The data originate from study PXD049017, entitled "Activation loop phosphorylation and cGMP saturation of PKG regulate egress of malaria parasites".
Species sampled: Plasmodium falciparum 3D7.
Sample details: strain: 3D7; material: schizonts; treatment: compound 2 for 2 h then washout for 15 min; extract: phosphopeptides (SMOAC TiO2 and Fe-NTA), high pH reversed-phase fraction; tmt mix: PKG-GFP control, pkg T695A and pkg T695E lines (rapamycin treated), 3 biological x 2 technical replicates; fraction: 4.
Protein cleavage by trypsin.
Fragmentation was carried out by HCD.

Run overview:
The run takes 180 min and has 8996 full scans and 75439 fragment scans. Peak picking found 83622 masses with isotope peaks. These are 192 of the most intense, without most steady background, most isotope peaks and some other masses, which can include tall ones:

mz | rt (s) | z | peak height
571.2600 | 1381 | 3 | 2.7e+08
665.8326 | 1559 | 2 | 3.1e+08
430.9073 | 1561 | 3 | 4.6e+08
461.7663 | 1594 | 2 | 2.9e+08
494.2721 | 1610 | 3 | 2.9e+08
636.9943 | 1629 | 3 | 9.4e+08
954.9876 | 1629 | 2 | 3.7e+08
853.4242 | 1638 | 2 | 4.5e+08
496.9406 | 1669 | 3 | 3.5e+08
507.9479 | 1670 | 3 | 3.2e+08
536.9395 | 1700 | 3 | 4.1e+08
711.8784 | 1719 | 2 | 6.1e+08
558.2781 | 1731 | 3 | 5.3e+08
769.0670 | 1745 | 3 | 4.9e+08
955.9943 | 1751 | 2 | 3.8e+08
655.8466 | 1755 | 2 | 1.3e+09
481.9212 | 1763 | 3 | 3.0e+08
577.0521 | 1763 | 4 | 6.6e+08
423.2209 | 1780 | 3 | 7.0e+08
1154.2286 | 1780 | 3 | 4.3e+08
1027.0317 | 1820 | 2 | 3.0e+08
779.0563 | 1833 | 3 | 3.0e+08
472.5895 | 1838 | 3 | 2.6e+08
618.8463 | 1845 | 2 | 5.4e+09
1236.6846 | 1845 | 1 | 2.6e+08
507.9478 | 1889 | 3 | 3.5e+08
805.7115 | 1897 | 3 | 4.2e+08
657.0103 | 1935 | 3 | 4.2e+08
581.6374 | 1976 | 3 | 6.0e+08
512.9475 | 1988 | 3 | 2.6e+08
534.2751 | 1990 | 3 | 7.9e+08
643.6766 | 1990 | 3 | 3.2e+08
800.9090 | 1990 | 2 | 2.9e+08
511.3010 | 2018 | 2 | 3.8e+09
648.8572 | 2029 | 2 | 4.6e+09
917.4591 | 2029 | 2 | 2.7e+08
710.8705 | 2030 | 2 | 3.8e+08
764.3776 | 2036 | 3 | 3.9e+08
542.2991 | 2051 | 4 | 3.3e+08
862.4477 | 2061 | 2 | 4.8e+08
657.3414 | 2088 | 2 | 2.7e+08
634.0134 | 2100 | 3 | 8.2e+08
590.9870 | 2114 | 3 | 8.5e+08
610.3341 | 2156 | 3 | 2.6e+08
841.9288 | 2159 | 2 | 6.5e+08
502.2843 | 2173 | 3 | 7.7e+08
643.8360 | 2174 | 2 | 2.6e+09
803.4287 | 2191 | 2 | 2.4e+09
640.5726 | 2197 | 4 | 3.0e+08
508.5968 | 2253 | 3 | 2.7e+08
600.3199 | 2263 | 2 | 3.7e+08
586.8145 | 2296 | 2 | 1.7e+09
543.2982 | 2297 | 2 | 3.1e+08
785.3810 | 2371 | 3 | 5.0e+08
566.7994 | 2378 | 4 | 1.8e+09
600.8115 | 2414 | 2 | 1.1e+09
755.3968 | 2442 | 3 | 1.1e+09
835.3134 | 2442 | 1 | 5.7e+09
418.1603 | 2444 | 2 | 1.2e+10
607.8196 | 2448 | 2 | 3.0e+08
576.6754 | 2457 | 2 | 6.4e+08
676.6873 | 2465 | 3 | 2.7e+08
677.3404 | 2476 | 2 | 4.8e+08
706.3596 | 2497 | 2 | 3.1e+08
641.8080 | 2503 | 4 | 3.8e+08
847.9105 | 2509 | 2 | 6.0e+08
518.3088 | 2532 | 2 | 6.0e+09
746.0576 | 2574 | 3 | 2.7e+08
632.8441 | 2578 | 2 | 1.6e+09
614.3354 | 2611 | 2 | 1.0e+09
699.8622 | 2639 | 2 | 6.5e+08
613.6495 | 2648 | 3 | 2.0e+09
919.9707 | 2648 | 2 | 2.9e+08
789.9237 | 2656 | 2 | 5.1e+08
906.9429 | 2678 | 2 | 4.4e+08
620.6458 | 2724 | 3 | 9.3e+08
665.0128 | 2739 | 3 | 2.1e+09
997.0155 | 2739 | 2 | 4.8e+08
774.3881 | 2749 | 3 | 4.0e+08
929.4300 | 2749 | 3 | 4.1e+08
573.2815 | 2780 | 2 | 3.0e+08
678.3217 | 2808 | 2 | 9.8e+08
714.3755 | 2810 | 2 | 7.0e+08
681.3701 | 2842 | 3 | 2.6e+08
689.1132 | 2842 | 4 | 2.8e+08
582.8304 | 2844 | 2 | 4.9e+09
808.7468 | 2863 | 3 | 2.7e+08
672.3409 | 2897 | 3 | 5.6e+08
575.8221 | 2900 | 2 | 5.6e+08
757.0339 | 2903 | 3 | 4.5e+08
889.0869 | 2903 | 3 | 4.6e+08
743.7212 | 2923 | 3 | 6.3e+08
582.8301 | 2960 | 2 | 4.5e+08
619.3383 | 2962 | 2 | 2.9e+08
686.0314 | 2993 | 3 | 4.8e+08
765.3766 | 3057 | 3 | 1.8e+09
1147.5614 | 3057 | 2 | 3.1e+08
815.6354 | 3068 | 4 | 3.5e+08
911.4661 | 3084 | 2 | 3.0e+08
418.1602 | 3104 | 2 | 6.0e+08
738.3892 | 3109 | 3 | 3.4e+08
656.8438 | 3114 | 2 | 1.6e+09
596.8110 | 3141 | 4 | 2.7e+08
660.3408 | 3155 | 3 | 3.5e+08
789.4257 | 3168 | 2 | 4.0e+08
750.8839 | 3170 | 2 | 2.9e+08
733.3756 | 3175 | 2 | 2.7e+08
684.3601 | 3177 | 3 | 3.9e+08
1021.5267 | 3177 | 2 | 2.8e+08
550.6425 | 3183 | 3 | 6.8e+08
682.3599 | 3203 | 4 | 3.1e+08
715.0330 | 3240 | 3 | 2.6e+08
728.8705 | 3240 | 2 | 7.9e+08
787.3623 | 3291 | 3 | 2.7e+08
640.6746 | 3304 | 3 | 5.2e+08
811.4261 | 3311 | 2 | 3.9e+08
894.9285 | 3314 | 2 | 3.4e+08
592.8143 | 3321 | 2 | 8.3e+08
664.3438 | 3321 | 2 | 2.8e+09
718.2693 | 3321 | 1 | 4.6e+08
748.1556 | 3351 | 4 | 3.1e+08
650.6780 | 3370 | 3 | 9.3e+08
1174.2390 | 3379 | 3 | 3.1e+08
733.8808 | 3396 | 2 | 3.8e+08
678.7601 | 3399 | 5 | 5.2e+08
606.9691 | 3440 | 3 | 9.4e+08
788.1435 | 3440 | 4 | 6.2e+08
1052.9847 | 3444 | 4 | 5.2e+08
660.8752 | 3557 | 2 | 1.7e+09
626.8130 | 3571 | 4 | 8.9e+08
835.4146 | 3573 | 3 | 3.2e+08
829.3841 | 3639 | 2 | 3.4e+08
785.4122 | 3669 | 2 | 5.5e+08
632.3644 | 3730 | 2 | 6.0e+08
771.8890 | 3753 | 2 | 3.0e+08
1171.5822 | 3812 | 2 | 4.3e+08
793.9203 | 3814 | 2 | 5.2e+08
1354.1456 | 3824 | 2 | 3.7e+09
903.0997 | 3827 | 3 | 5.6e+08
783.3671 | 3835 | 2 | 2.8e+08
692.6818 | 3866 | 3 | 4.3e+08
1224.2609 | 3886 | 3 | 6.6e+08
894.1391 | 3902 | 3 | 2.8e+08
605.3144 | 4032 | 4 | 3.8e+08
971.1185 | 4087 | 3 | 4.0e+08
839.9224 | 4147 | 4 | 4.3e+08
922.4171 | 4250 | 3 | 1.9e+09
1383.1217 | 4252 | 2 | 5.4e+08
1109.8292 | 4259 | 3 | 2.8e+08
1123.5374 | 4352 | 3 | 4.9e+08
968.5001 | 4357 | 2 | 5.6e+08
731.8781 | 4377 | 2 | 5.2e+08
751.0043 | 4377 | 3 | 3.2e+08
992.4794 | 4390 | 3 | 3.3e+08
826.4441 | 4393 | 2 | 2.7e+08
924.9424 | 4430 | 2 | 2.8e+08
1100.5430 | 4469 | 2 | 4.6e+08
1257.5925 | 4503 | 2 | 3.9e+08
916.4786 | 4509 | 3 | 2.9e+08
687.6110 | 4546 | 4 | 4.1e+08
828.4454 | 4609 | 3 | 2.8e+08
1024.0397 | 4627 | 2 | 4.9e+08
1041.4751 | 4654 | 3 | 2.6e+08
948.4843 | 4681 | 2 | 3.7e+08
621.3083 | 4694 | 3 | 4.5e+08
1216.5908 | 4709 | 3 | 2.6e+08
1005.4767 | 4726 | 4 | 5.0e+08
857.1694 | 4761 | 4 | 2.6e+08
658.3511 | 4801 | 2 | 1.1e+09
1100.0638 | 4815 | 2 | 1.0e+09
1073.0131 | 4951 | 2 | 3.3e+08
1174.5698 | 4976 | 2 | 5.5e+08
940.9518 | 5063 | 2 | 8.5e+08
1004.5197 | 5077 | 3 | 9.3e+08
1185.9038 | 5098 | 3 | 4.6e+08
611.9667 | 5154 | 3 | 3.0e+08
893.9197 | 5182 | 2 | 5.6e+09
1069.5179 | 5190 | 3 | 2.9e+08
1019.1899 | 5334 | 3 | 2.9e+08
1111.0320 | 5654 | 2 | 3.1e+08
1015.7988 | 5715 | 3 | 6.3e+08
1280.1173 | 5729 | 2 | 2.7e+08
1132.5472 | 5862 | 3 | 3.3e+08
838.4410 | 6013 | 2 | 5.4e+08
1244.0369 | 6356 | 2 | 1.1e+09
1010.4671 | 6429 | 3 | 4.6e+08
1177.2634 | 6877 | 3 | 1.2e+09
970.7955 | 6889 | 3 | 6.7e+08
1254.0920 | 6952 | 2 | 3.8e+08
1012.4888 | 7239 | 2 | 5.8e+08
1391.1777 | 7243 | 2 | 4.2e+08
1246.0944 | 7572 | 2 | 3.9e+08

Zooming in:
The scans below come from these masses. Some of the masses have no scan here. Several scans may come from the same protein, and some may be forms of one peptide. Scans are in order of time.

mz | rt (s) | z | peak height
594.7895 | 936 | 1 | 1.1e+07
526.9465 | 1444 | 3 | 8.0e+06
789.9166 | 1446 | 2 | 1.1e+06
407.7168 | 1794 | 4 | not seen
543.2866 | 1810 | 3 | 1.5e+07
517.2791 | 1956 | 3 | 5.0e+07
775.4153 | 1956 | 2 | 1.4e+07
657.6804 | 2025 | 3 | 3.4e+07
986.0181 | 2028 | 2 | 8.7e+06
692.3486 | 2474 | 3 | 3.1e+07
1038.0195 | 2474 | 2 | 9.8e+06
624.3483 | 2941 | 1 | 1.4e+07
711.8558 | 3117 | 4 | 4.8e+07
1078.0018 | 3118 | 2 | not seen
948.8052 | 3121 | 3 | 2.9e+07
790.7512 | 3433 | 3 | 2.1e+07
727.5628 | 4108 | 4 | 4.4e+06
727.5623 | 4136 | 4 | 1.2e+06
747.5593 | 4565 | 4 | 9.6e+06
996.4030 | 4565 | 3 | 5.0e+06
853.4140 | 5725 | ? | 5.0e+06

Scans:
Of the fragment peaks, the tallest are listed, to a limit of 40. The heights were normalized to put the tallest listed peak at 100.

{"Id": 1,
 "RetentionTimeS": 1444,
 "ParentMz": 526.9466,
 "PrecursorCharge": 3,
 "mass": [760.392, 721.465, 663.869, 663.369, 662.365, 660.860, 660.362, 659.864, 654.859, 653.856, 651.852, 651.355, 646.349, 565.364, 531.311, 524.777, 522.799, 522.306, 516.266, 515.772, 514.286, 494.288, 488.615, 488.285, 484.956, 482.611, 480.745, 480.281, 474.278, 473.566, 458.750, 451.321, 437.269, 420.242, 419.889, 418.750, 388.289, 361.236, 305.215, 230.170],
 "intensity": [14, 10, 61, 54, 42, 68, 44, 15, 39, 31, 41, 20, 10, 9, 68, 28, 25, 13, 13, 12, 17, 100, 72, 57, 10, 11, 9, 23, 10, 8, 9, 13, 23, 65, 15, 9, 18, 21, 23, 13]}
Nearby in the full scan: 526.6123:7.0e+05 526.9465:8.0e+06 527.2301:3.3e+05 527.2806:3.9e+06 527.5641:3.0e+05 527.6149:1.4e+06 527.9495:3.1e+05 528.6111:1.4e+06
ID: [+304.2071]-DS[+79.9663]RDRNK[+304.2071] (confidence 0.99)
Matched peaks: 305.22 (intact tag); 361.24 (y3++); 418.75 (y4++); 420.24 (b1); 451.32 (y1); 458.75 (b5-H3PO4++); 488.29 (y5-NH3++); 494.29 (precursor-H3PO4+++); 515.77 (b6-H3PO4++); 531.31 (y6-H3PO4++); 565.36 (y2); 721.47 (y3); 760.39 (b4-H3PO4)

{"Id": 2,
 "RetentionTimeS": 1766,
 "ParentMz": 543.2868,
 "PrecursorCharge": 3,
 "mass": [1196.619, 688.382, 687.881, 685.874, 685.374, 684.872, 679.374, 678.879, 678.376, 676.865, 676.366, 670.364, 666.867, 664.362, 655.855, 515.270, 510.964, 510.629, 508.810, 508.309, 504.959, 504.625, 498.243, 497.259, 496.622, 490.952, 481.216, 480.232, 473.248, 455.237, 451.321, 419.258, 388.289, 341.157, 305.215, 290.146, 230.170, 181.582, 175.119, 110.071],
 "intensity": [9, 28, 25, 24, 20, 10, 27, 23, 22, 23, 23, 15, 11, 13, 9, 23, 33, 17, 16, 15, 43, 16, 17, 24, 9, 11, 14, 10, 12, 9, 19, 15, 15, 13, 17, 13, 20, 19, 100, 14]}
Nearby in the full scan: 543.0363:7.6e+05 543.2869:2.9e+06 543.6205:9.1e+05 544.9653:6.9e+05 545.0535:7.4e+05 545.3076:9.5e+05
ID: [+304.2071]-YK[+304.2071]DS[+79.9663]RDR (confidence 0.95)
Matched peaks: 175.12 (y1); 290.15 (y2); 305.22 (intact tag); 508.31 (b3++); 508.81 (b3++ M+1); 510.63 (precursor-H3PO4+++); 515.27 (y4-H3PO4); 678.38 (b6-H3PO4++); 678.88 (b6-H3PO4++ M+1)

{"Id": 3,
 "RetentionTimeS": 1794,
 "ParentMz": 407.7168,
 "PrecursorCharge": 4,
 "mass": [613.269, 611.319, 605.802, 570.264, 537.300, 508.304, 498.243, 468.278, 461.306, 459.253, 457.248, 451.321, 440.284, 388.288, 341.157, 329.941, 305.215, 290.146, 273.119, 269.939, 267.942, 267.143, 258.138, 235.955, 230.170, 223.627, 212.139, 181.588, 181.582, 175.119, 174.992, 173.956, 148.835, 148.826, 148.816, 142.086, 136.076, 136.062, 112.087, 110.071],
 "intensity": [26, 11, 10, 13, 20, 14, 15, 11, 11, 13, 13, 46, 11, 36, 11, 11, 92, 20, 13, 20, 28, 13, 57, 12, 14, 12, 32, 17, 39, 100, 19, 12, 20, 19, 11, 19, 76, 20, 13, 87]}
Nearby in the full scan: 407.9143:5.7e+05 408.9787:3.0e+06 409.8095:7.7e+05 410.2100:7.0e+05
The same neutral mass as scan 2, at another charge and at about the same time. Shared peaks include scan 2's b3++, y1 and y2.
ID: [+304.2071]-YK[+304.2071]DS[+79.9663]RDR (confidence 0.98)
Matched peaks: 112.09 (imm(R-NH3)); 136.08 (imm(Y)); 175.12 (y1); 223.63 (y3++); 258.14 (y4-H3PO4++); 273.12 (y2-NH3); 290.15 (y2); 305.22 (intact tag); 440.28 (a1); 468.28 (b1); 508.30 (b3++)

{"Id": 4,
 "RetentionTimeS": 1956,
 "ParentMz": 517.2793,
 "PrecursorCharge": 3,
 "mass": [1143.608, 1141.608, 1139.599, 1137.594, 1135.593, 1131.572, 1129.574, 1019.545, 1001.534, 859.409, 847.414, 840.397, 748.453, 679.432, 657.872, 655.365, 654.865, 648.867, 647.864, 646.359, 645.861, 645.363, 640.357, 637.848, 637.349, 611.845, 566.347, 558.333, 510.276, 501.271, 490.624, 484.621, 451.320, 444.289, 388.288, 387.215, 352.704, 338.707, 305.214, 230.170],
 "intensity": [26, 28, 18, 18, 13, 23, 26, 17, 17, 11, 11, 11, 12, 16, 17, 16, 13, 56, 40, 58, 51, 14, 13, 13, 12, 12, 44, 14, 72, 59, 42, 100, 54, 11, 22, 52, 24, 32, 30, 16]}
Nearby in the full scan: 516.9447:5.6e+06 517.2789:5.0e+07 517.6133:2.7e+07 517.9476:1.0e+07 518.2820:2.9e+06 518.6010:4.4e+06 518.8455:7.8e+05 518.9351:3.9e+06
ID: [+304.2071]-RNES[+79.9663]LDK[+304.2071] (confidence 0.99)
Matched peaks: 305.21 (intact tag); 352.70 (b3++); 387.22 (b4-H3PO4++); 451.32 (y1); 484.62 (precursor-H3PO4+++); 501.27 (b6-H3PO4++); 558.33 (b2-NH3); 566.35 (y2); 679.43 (y3); 748.45 (y4-H3PO4); 1001.53 (b6-H3PO4)

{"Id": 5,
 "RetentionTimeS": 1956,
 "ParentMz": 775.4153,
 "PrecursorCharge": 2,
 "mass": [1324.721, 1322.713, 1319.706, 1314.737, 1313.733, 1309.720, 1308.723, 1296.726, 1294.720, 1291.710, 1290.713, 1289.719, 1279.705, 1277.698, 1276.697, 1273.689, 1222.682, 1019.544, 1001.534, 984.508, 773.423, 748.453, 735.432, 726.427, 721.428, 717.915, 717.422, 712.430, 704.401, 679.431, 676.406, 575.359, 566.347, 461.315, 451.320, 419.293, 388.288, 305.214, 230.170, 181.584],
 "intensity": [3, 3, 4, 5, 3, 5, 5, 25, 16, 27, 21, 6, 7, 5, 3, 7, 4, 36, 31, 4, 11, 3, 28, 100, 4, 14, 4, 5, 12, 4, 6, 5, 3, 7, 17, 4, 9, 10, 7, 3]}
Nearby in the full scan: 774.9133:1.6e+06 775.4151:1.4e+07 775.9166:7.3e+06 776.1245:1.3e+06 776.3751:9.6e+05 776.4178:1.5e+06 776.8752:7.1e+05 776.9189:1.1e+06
Same neutral mass as scan 4, at another charge and at about the same time. Shared peaks include scan 4's y1, y2 and y3.
ID: [+304.2071]-RNES[+79.9663]LDK[+304.2071] (confidence 0.99)
Matched peaks: 305.21 (intact tag); 451.32 (y1); 461.32 (b1); 566.35 (y2); 575.36 (b2); 676.41 (a3); 679.43 (y3); 704.40 (b3); 726.43 (precursor-H3PO4++); 748.45 (y4-H3PO4); 773.42 (b4-H3PO4); 1001.53 (b6-H3PO4)

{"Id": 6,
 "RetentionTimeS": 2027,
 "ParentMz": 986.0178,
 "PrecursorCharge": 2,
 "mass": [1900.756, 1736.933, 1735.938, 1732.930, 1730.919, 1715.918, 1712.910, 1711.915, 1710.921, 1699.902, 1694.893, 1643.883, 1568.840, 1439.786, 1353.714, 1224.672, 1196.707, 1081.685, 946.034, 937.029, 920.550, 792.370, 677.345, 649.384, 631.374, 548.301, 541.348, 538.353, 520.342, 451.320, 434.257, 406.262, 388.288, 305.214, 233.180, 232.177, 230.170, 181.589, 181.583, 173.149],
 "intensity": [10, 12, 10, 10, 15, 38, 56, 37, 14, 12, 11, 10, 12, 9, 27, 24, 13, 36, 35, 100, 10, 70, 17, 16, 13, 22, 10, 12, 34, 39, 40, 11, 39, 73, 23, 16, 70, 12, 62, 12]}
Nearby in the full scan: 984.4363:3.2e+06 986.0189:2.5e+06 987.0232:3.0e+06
ID: [+304.2071]-ENEDK[+304.2071]ES[+79.9663]K[+304.2071] (confidence 0.99)
Matched peaks: 305.21 (intact tag); 406.26 (a1); 434.26 (b1); 451.32 (y1); 520.34 (y2-H3PO4); 541.35 (y4-H3PO4++); 548.30 (b2); 649.38 (y3-H3PO4); 677.35 (b3); 792.37 (b4); 937.03 (precursor-H3PO4++); 1081.69 (y4-H3PO4); 1196.71 (y5-H3PO4); 1224.67 (b5); 1353.71 (b6)

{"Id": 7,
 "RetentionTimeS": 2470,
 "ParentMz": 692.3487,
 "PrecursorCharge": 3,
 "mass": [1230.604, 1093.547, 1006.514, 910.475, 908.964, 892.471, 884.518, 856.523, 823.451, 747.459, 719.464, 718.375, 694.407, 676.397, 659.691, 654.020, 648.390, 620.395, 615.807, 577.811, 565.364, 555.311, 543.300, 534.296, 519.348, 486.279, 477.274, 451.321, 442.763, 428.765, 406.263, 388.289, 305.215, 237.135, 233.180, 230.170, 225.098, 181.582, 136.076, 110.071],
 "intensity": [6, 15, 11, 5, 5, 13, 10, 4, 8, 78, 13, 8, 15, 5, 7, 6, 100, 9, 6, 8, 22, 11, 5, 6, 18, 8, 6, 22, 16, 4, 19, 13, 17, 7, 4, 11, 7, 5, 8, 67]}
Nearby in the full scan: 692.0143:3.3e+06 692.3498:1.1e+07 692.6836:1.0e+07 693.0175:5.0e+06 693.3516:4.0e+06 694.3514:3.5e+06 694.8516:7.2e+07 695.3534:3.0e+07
ID: [+304.2071]-TIEVHSNS[+79.9663]EENK[+304.2071] (confidence 0.70); alternatively [+304.2071]-TIEVHS[+79.9663]NSEENK[+304.2071] (confidence 0.30)
Matched peaks, assuming the first: 110.07 (imm(H)); 225.10 (int HS); 237.14 (int VH); 305.22 (intact tag); 406.26 (b1); 442.76 (b5++); 451.32 (y1); 477.27 (b6-H2O++); 486.28 (b6++); 519.35 (b2); 534.30 (b7-H2O++); 543.30 (b7++); 565.36 (y2); 577.81 (b8-H3PO4++); 615.81 (y8-H3PO4++); 620.40 (a3); 648.39 (b3); 659.69 (precursor-H3PO4+++); 676.40 (y3-H2O); 694.41 (y3); 719.46 (a4); 747.46 (b4); 823.45 (y4); 856.52 (a5); 884.52 (b5); 892.47 (y5-H3PO4); 1006.51 (y6-H3PO4); 1093.55 (y7-H3PO4); 1230.60 (y8-H3PO4)

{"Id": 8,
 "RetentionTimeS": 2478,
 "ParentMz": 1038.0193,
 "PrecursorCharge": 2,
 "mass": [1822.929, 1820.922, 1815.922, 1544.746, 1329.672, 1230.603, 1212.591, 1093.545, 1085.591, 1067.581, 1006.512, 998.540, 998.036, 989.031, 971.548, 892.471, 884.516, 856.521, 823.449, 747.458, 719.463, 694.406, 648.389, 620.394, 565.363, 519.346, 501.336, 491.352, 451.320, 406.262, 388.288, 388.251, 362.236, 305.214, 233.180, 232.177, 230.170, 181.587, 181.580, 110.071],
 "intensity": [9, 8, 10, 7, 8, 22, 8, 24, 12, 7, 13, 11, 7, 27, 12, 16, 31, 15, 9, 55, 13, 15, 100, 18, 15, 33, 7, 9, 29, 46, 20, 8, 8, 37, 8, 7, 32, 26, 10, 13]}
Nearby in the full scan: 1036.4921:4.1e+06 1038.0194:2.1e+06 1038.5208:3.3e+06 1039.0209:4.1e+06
ID: [+304.2071]-TIEVHSNS[+79.9663]EENK[+304.2071] (confidence 0.99)
Matched peaks: 110.07 (imm(H)); 305.21 (intact tag); 406.26 (b1); 451.32 (y1); 491.35 (a2); 501.34 (b2-H2O); 519.35 (b2); 565.36 (y2); 620.39 (a3); 648.39 (b3); 694.41 (y3); 719.46 (a4); 747.46 (b4); 823.45 (y4); 856.52 (a5); 884.52 (b5); 892.47 (y5-H3PO4); 971.55 (b6); 989.03 (precursor-H3PO4++); 1006.51 (y6-H3PO4); 1067.58 (b7-H2O); 1085.59 (b7); 1093.55 (y7-H3PO4); 1230.60 (y8-H3PO4); 1329.67 (y9-H3PO4)

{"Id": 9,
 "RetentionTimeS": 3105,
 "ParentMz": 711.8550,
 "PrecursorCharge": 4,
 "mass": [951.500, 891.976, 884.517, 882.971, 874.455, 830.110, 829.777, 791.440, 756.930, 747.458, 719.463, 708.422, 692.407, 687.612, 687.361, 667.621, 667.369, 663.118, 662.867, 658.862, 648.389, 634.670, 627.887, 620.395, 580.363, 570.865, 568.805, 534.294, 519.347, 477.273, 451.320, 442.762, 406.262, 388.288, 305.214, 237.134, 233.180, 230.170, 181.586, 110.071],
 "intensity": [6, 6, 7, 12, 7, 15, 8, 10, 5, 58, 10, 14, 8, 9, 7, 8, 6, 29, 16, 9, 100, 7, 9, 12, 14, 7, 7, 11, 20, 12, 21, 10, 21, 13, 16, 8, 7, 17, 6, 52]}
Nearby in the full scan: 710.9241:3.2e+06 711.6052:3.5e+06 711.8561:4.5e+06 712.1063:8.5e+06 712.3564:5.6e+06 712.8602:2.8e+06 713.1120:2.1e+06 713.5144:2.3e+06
Compared with scan 8, this peptide measures about 769.37 Da heavier. The peaks in common include that scan's b1, b2, b3, b4, b5 and y1.
ID: [+304.2071]-TIEVHS[+79.9663]NS[+79.9663]EENK[+304.2071]QEK[+304.2071] (confidence 0.99)
Matched peaks: 110.07 (imm(H)); 237.13 (int VH); 305.21 (intact tag); 406.26 (b1); 442.76 (b5++); 451.32 (y1); 477.27 (b6-H3PO4++); 519.35 (b2); 534.29 (b7-H3PO4++); 570.87 (y4++); 580.36 (y2); 620.40 (a3); 627.89 (y5++); 648.39 (b3); 687.36 (precursor-H3PO4++++); 687.61 (precursor-H3PO4++++ M+1); 692.41 (y6++); 708.42 (y3); 719.46 (a4); 747.46 (b4); 756.93 (y7++); 791.44 (y8-H3PO4++); 884.52 (b5)

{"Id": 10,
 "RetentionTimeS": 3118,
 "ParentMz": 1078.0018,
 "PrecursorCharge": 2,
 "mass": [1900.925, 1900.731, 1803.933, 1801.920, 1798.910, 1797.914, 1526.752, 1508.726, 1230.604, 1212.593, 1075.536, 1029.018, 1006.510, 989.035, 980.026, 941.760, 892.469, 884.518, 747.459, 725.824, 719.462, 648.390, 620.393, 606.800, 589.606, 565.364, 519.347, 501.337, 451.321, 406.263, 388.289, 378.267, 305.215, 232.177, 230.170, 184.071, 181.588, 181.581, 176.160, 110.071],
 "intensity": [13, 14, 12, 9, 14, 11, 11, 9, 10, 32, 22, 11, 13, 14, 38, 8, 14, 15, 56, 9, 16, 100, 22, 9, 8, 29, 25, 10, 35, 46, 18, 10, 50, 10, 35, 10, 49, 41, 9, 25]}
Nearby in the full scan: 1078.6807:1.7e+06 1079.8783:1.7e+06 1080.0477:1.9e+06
Against scan 8, the neutral mass is about 79.97 Da heavier. The peaks in common include that scan's b1, b2, b3, b4, b5, y1 and y2.
ID: [+304.2071]-TIEVHS[+79.9663]NS[+79.9663]EENK[+304.2071] (confidence 0.99)
Matched peaks: 110.07 (imm(H)); 305.22 (intact tag); 378.27 (a1); 406.26 (b1); 451.32 (y1); 501.34 (b2-H2O); 519.35 (b2); 565.36 (y2); 620.39 (a3); 648.39 (b3); 719.46 (a4); 747.46 (b4); 884.52 (b5); 892.47 (y5-H3PO4); 1006.51 (y6-H3PO4); 1029.02 (precursor-H3PO4++)

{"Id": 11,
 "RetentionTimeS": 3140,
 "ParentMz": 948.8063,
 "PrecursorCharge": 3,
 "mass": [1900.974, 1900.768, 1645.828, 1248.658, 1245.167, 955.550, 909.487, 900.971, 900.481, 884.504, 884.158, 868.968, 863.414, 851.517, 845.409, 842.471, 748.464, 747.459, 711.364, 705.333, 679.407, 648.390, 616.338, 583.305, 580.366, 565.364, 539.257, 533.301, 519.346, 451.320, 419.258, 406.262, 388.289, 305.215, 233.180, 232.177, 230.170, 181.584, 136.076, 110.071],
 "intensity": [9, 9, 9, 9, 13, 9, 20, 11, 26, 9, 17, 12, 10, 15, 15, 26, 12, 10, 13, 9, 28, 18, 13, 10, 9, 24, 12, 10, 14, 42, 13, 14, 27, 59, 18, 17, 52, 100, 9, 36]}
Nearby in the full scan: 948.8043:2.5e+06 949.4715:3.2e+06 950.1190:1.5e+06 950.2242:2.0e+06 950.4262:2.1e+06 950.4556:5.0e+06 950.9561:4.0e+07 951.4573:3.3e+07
Same neutral mass as scan 9, in a different charge state. The peaks in common include scan 9's b1, b2, b3, b4, y1 and y2.
ID: [+304.2071]-TIEVHS[+79.9663]NS[+79.9663]EENK[+304.2071]QEK[+304.2071] (confidence 0.99)
Matched peaks: 110.07 (imm(H)); 305.22 (intact tag); 406.26 (b1); 451.32 (y1); 519.35 (b2); 580.37 (y2); 648.39 (b3); 747.46 (b4)

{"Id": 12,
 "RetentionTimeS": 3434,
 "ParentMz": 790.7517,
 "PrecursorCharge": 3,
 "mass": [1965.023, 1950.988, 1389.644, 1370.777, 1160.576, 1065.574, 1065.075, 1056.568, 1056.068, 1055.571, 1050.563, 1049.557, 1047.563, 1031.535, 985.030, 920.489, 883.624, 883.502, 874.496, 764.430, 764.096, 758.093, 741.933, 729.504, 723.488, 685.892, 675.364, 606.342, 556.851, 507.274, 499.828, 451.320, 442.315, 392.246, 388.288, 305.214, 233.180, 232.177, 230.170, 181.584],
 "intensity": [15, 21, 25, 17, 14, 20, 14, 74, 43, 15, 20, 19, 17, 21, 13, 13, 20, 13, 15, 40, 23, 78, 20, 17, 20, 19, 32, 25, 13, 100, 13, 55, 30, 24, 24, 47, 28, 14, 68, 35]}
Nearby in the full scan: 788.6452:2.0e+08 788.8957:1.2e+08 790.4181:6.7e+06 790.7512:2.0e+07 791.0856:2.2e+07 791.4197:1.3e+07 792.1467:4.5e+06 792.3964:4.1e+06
ID: [+304.2071]-SDVS[+79.9663]NIEENDK[+304.2071]K[+304.2071] (confidence 0.99)
Matched peaks: 305.21 (intact tag); 392.25 (b1); 442.32 (y2++); 451.32 (y1); 499.83 (y3++); 507.27 (b2); 556.85 (y4++); 606.34 (b3); 675.36 (b4-H3PO4); 685.89 (y6++); 758.09 (precursor-H3PO4+++); 883.50 (y10-H3PO4++); 883.62 (y2); 1031.54 (b7-H3PO4); 1160.58 (b8-H3PO4); 1370.78 (y6); 1389.64 (b10-H3PO4)

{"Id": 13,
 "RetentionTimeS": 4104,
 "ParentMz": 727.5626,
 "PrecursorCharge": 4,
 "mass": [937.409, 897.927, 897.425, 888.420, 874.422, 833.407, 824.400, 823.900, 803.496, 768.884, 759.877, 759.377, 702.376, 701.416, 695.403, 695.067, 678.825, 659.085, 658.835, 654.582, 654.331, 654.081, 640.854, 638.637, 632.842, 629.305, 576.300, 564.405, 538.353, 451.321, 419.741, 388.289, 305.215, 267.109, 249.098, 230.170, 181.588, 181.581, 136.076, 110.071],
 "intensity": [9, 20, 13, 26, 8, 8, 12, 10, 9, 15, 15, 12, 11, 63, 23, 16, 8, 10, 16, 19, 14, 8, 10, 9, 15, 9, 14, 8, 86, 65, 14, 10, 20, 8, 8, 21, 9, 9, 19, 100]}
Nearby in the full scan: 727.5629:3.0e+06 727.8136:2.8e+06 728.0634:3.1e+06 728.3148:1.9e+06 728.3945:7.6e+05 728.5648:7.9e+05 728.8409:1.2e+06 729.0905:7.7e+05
ID: [+304.2071]-FSYHSRS[+79.9663]IS[+79.9663]S[+79.9663]DEEHYSK[+304.2071] (confidence 0.50); alternatively [+304.2071]-FSYHS[+79.9663]RSIS[+79.9663]S[+79.9663]DEEHYSK[+304.2071] (confidence 0.35); alternatively something unlisted (confidence 0.15)
Matched peaks, assuming the first: 110.07 (imm(H)); 136.08 (imm(Y)); 249.10 (int EH-H2O); 267.11 (int EH); 305.22 (intact tag); 419.74 (y4++); 451.32 (y1); 538.35 (y2); 576.30 (b7-H3PO4++); 632.84 (b8-H3PO4++); 701.42 (y3); 702.38 (b3)

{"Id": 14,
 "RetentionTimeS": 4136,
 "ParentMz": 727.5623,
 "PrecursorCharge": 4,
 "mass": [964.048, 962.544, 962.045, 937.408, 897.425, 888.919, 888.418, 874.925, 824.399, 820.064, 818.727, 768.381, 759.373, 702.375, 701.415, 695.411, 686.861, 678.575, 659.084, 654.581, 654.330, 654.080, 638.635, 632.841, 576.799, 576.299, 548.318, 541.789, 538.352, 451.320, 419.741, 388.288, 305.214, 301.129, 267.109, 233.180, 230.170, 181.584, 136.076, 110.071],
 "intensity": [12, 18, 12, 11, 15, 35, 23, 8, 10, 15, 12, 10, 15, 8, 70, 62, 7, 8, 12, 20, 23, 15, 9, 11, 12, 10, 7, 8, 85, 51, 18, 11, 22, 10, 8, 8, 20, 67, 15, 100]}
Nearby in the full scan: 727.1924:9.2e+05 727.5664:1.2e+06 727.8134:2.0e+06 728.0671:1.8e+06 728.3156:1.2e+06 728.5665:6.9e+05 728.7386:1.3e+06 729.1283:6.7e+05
ID: [+304.2071]-FSYHSRS[+79.9663]IS[+79.9663]S[+79.9663]DEEHYSK[+304.2071] (confidence 0.80); alternatively [+304.2071]-FSYHS[+79.9663]RSIS[+79.9663]S[+79.9663]DEEHYSK[+304.2071] (confidence 0.15)
Matched peaks, assuming the first: 110.07 (imm(H)); 136.08 (imm(Y)); 267.11 (int EH); 301.13 (int YH); 305.21 (intact tag); 419.74 (y4++); 451.32 (y1); 538.35 (y2); 541.79 (b6++); 576.30 (b7-H3PO4++); 576.80 (b7-H3PO4++ M+1); 632.84 (b8-H3PO4++); 701.42 (y3); 702.38 (b3)

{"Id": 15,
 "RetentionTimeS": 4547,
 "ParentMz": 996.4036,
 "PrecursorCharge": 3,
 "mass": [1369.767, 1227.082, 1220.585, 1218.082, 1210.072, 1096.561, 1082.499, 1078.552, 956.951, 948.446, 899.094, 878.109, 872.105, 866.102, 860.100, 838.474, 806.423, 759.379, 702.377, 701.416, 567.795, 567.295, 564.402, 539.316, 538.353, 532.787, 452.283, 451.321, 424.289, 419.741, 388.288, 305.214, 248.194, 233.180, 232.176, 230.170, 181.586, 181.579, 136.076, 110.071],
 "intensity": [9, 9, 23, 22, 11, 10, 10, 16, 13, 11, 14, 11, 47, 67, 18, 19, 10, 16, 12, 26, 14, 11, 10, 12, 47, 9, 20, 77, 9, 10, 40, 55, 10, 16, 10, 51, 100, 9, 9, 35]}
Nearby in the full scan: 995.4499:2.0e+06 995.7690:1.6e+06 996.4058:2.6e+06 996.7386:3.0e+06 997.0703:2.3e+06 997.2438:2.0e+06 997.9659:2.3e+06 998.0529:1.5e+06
ID: [+304.2071]-FSYHS[+79.9663]RS[+79.9663]IS[+79.9663]S[+79.9663]DEEHYSK[+304.2071] (confidence 0.90)
Matched peaks: 110.07 (imm(H)); 136.08 (imm(Y)); 305.21 (intact tag); 419.74 (y4++); 424.29 (a1); 451.32 (y1); 452.28 (b1); 532.79 (b6-H3PO4++); 538.35 (y2); 539.32 (b2); 701.42 (y3); 702.38 (b3); 838.47 (y4); 1078.55 (y6-H2O); 1096.56 (y6)

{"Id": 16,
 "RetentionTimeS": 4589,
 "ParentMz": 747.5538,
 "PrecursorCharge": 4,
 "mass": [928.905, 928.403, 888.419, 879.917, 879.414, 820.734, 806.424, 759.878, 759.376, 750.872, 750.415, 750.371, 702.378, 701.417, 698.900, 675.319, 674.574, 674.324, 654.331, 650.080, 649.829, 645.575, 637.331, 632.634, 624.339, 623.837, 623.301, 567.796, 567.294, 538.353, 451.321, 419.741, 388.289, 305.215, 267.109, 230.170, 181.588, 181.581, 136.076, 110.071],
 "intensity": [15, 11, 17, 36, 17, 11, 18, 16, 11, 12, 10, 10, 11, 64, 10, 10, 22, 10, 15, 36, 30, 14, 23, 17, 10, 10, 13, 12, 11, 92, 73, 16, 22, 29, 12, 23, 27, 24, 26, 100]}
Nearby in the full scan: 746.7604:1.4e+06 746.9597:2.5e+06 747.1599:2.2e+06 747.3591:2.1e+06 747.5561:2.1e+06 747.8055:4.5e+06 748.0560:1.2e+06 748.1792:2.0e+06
ID: [+304.2071]-FSYHS[+79.9663]RS[+79.9663]IS[+79.9663]S[+79.9663]DEEHYSK[+304.2071] (confidence 0.45); alternatively something unlisted (confidence 0.55)
Matched peaks: 110.07 (imm(H)); 136.08 (imm(Y)); 267.11 (int EH); 305.22 (intact tag); 419.74 (y4++); 451.32 (y1); 538.35 (y2); 701.42 (y3); 702.38 (b3)

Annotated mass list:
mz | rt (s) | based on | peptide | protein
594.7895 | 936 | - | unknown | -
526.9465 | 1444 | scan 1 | [+304.2071]-DS[+79.9663]RDRNK[+304.2071] | Splicing factor U2AF large subunit, putative (Q8IKE9)
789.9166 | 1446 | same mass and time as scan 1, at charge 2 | [+304.2071]-DS[+79.9663]RDRNK[+304.2071] | Splicing factor U2AF large subunit, putative (Q8IKE9)
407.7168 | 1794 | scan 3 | [+304.2071]-YK[+304.2071]DS[+79.9663]RDR | Splicing factor U2AF large subunit, putative (Q8IKE9)
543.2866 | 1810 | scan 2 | [+304.2071]-YK[+304.2071]DS[+79.9663]RDR | Splicing factor U2AF large subunit, putative (Q8IKE9)
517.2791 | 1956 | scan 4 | [+304.2071]-RNES[+79.9663]LDK[+304.2071] | Splicing factor U2AF large subunit, putative (Q8IKE9)
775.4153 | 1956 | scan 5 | [+304.2071]-RNES[+79.9663]LDK[+304.2071] | Splicing factor U2AF large subunit, putative (Q8IKE9)
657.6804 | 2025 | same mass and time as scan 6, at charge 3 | [+304.2071]-ENEDK[+304.2071]ES[+79.9663]K[+304.2071] | Splicing factor U2AF large subunit, putative (Q8IKE9)
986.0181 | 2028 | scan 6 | [+304.2071]-ENEDK[+304.2071]ES[+79.9663]K[+304.2071] | Splicing factor U2AF large subunit, putative (Q8IKE9)
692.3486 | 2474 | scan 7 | [+304.2071]-TIEVHSNS[+79.9663]EENK[+304.2071] (site uncertain) | Splicing factor U2AF large subunit, putative (Q8IKE9)
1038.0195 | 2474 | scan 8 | [+304.2071]-TIEVHSNS[+79.9663]EENK[+304.2071] | Splicing factor U2AF large subunit, putative (Q8IKE9)
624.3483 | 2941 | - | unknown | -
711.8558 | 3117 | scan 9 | [+304.2071]-TIEVHS[+79.9663]NS[+79.9663]EENK[+304.2071]QEK[+304.2071] | Splicing factor U2AF large subunit, putative (Q8IKE9)
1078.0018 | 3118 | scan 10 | [+304.2071]-TIEVHS[+79.9663]NS[+79.9663]EENK[+304.2071] | Splicing factor U2AF large subunit, putative (Q8IKE9)
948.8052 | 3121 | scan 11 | [+304.2071]-TIEVHS[+79.9663]NS[+79.9663]EENK[+304.2071]QEK[+304.2071] | Splicing factor U2AF large subunit, putative (Q8IKE9)
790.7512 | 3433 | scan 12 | [+304.2071]-SDVS[+79.9663]NIEENDK[+304.2071]K[+304.2071] | Splicing factor U2AF large subunit, putative (Q8IKE9)
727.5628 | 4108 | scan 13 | [+304.2071]-FSYHSRS[+79.9663]IS[+79.9663]S[+79.9663]DEEHYSK[+304.2071] (only a guess) | Splicing factor U2AF large subunit, putative (Q8IKE9), if the peptide is right
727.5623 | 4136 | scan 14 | [+304.2071]-FSYHSRS[+79.9663]IS[+79.9663]S[+79.9663]DEEHYSK[+304.2071] (site uncertain) | Splicing factor U2AF large subunit, putative (Q8IKE9)
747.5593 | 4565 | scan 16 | [+304.2071]-FSYHS[+79.9663]RS[+79.9663]IS[+79.9663]S[+79.9663]DEEHYSK[+304.2071] (only a guess) | Splicing factor U2AF large subunit, putative (Q8IKE9), if the peptide is right
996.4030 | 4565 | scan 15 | [+304.2071]-FSYHS[+79.9663]RS[+79.9663]IS[+79.9663]S[+79.9663]DEEHYSK[+304.2071] | Splicing factor U2AF large subunit, putative (Q8IKE9)
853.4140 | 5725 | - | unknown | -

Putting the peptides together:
- Scans 1, 2, 3, 4, 5, 6, 7, 8, 9, 10, 11, 12, 14 and 15: 8 peptides of Splicing factor U2AF large subunit, putative (PF3D7_1468800, Q8IKE9). These scans cover residues 15-26, 160-167, 195-201, 239-253 and 318-343 of its 833 residues. Scans 13 and 16 may belong here too.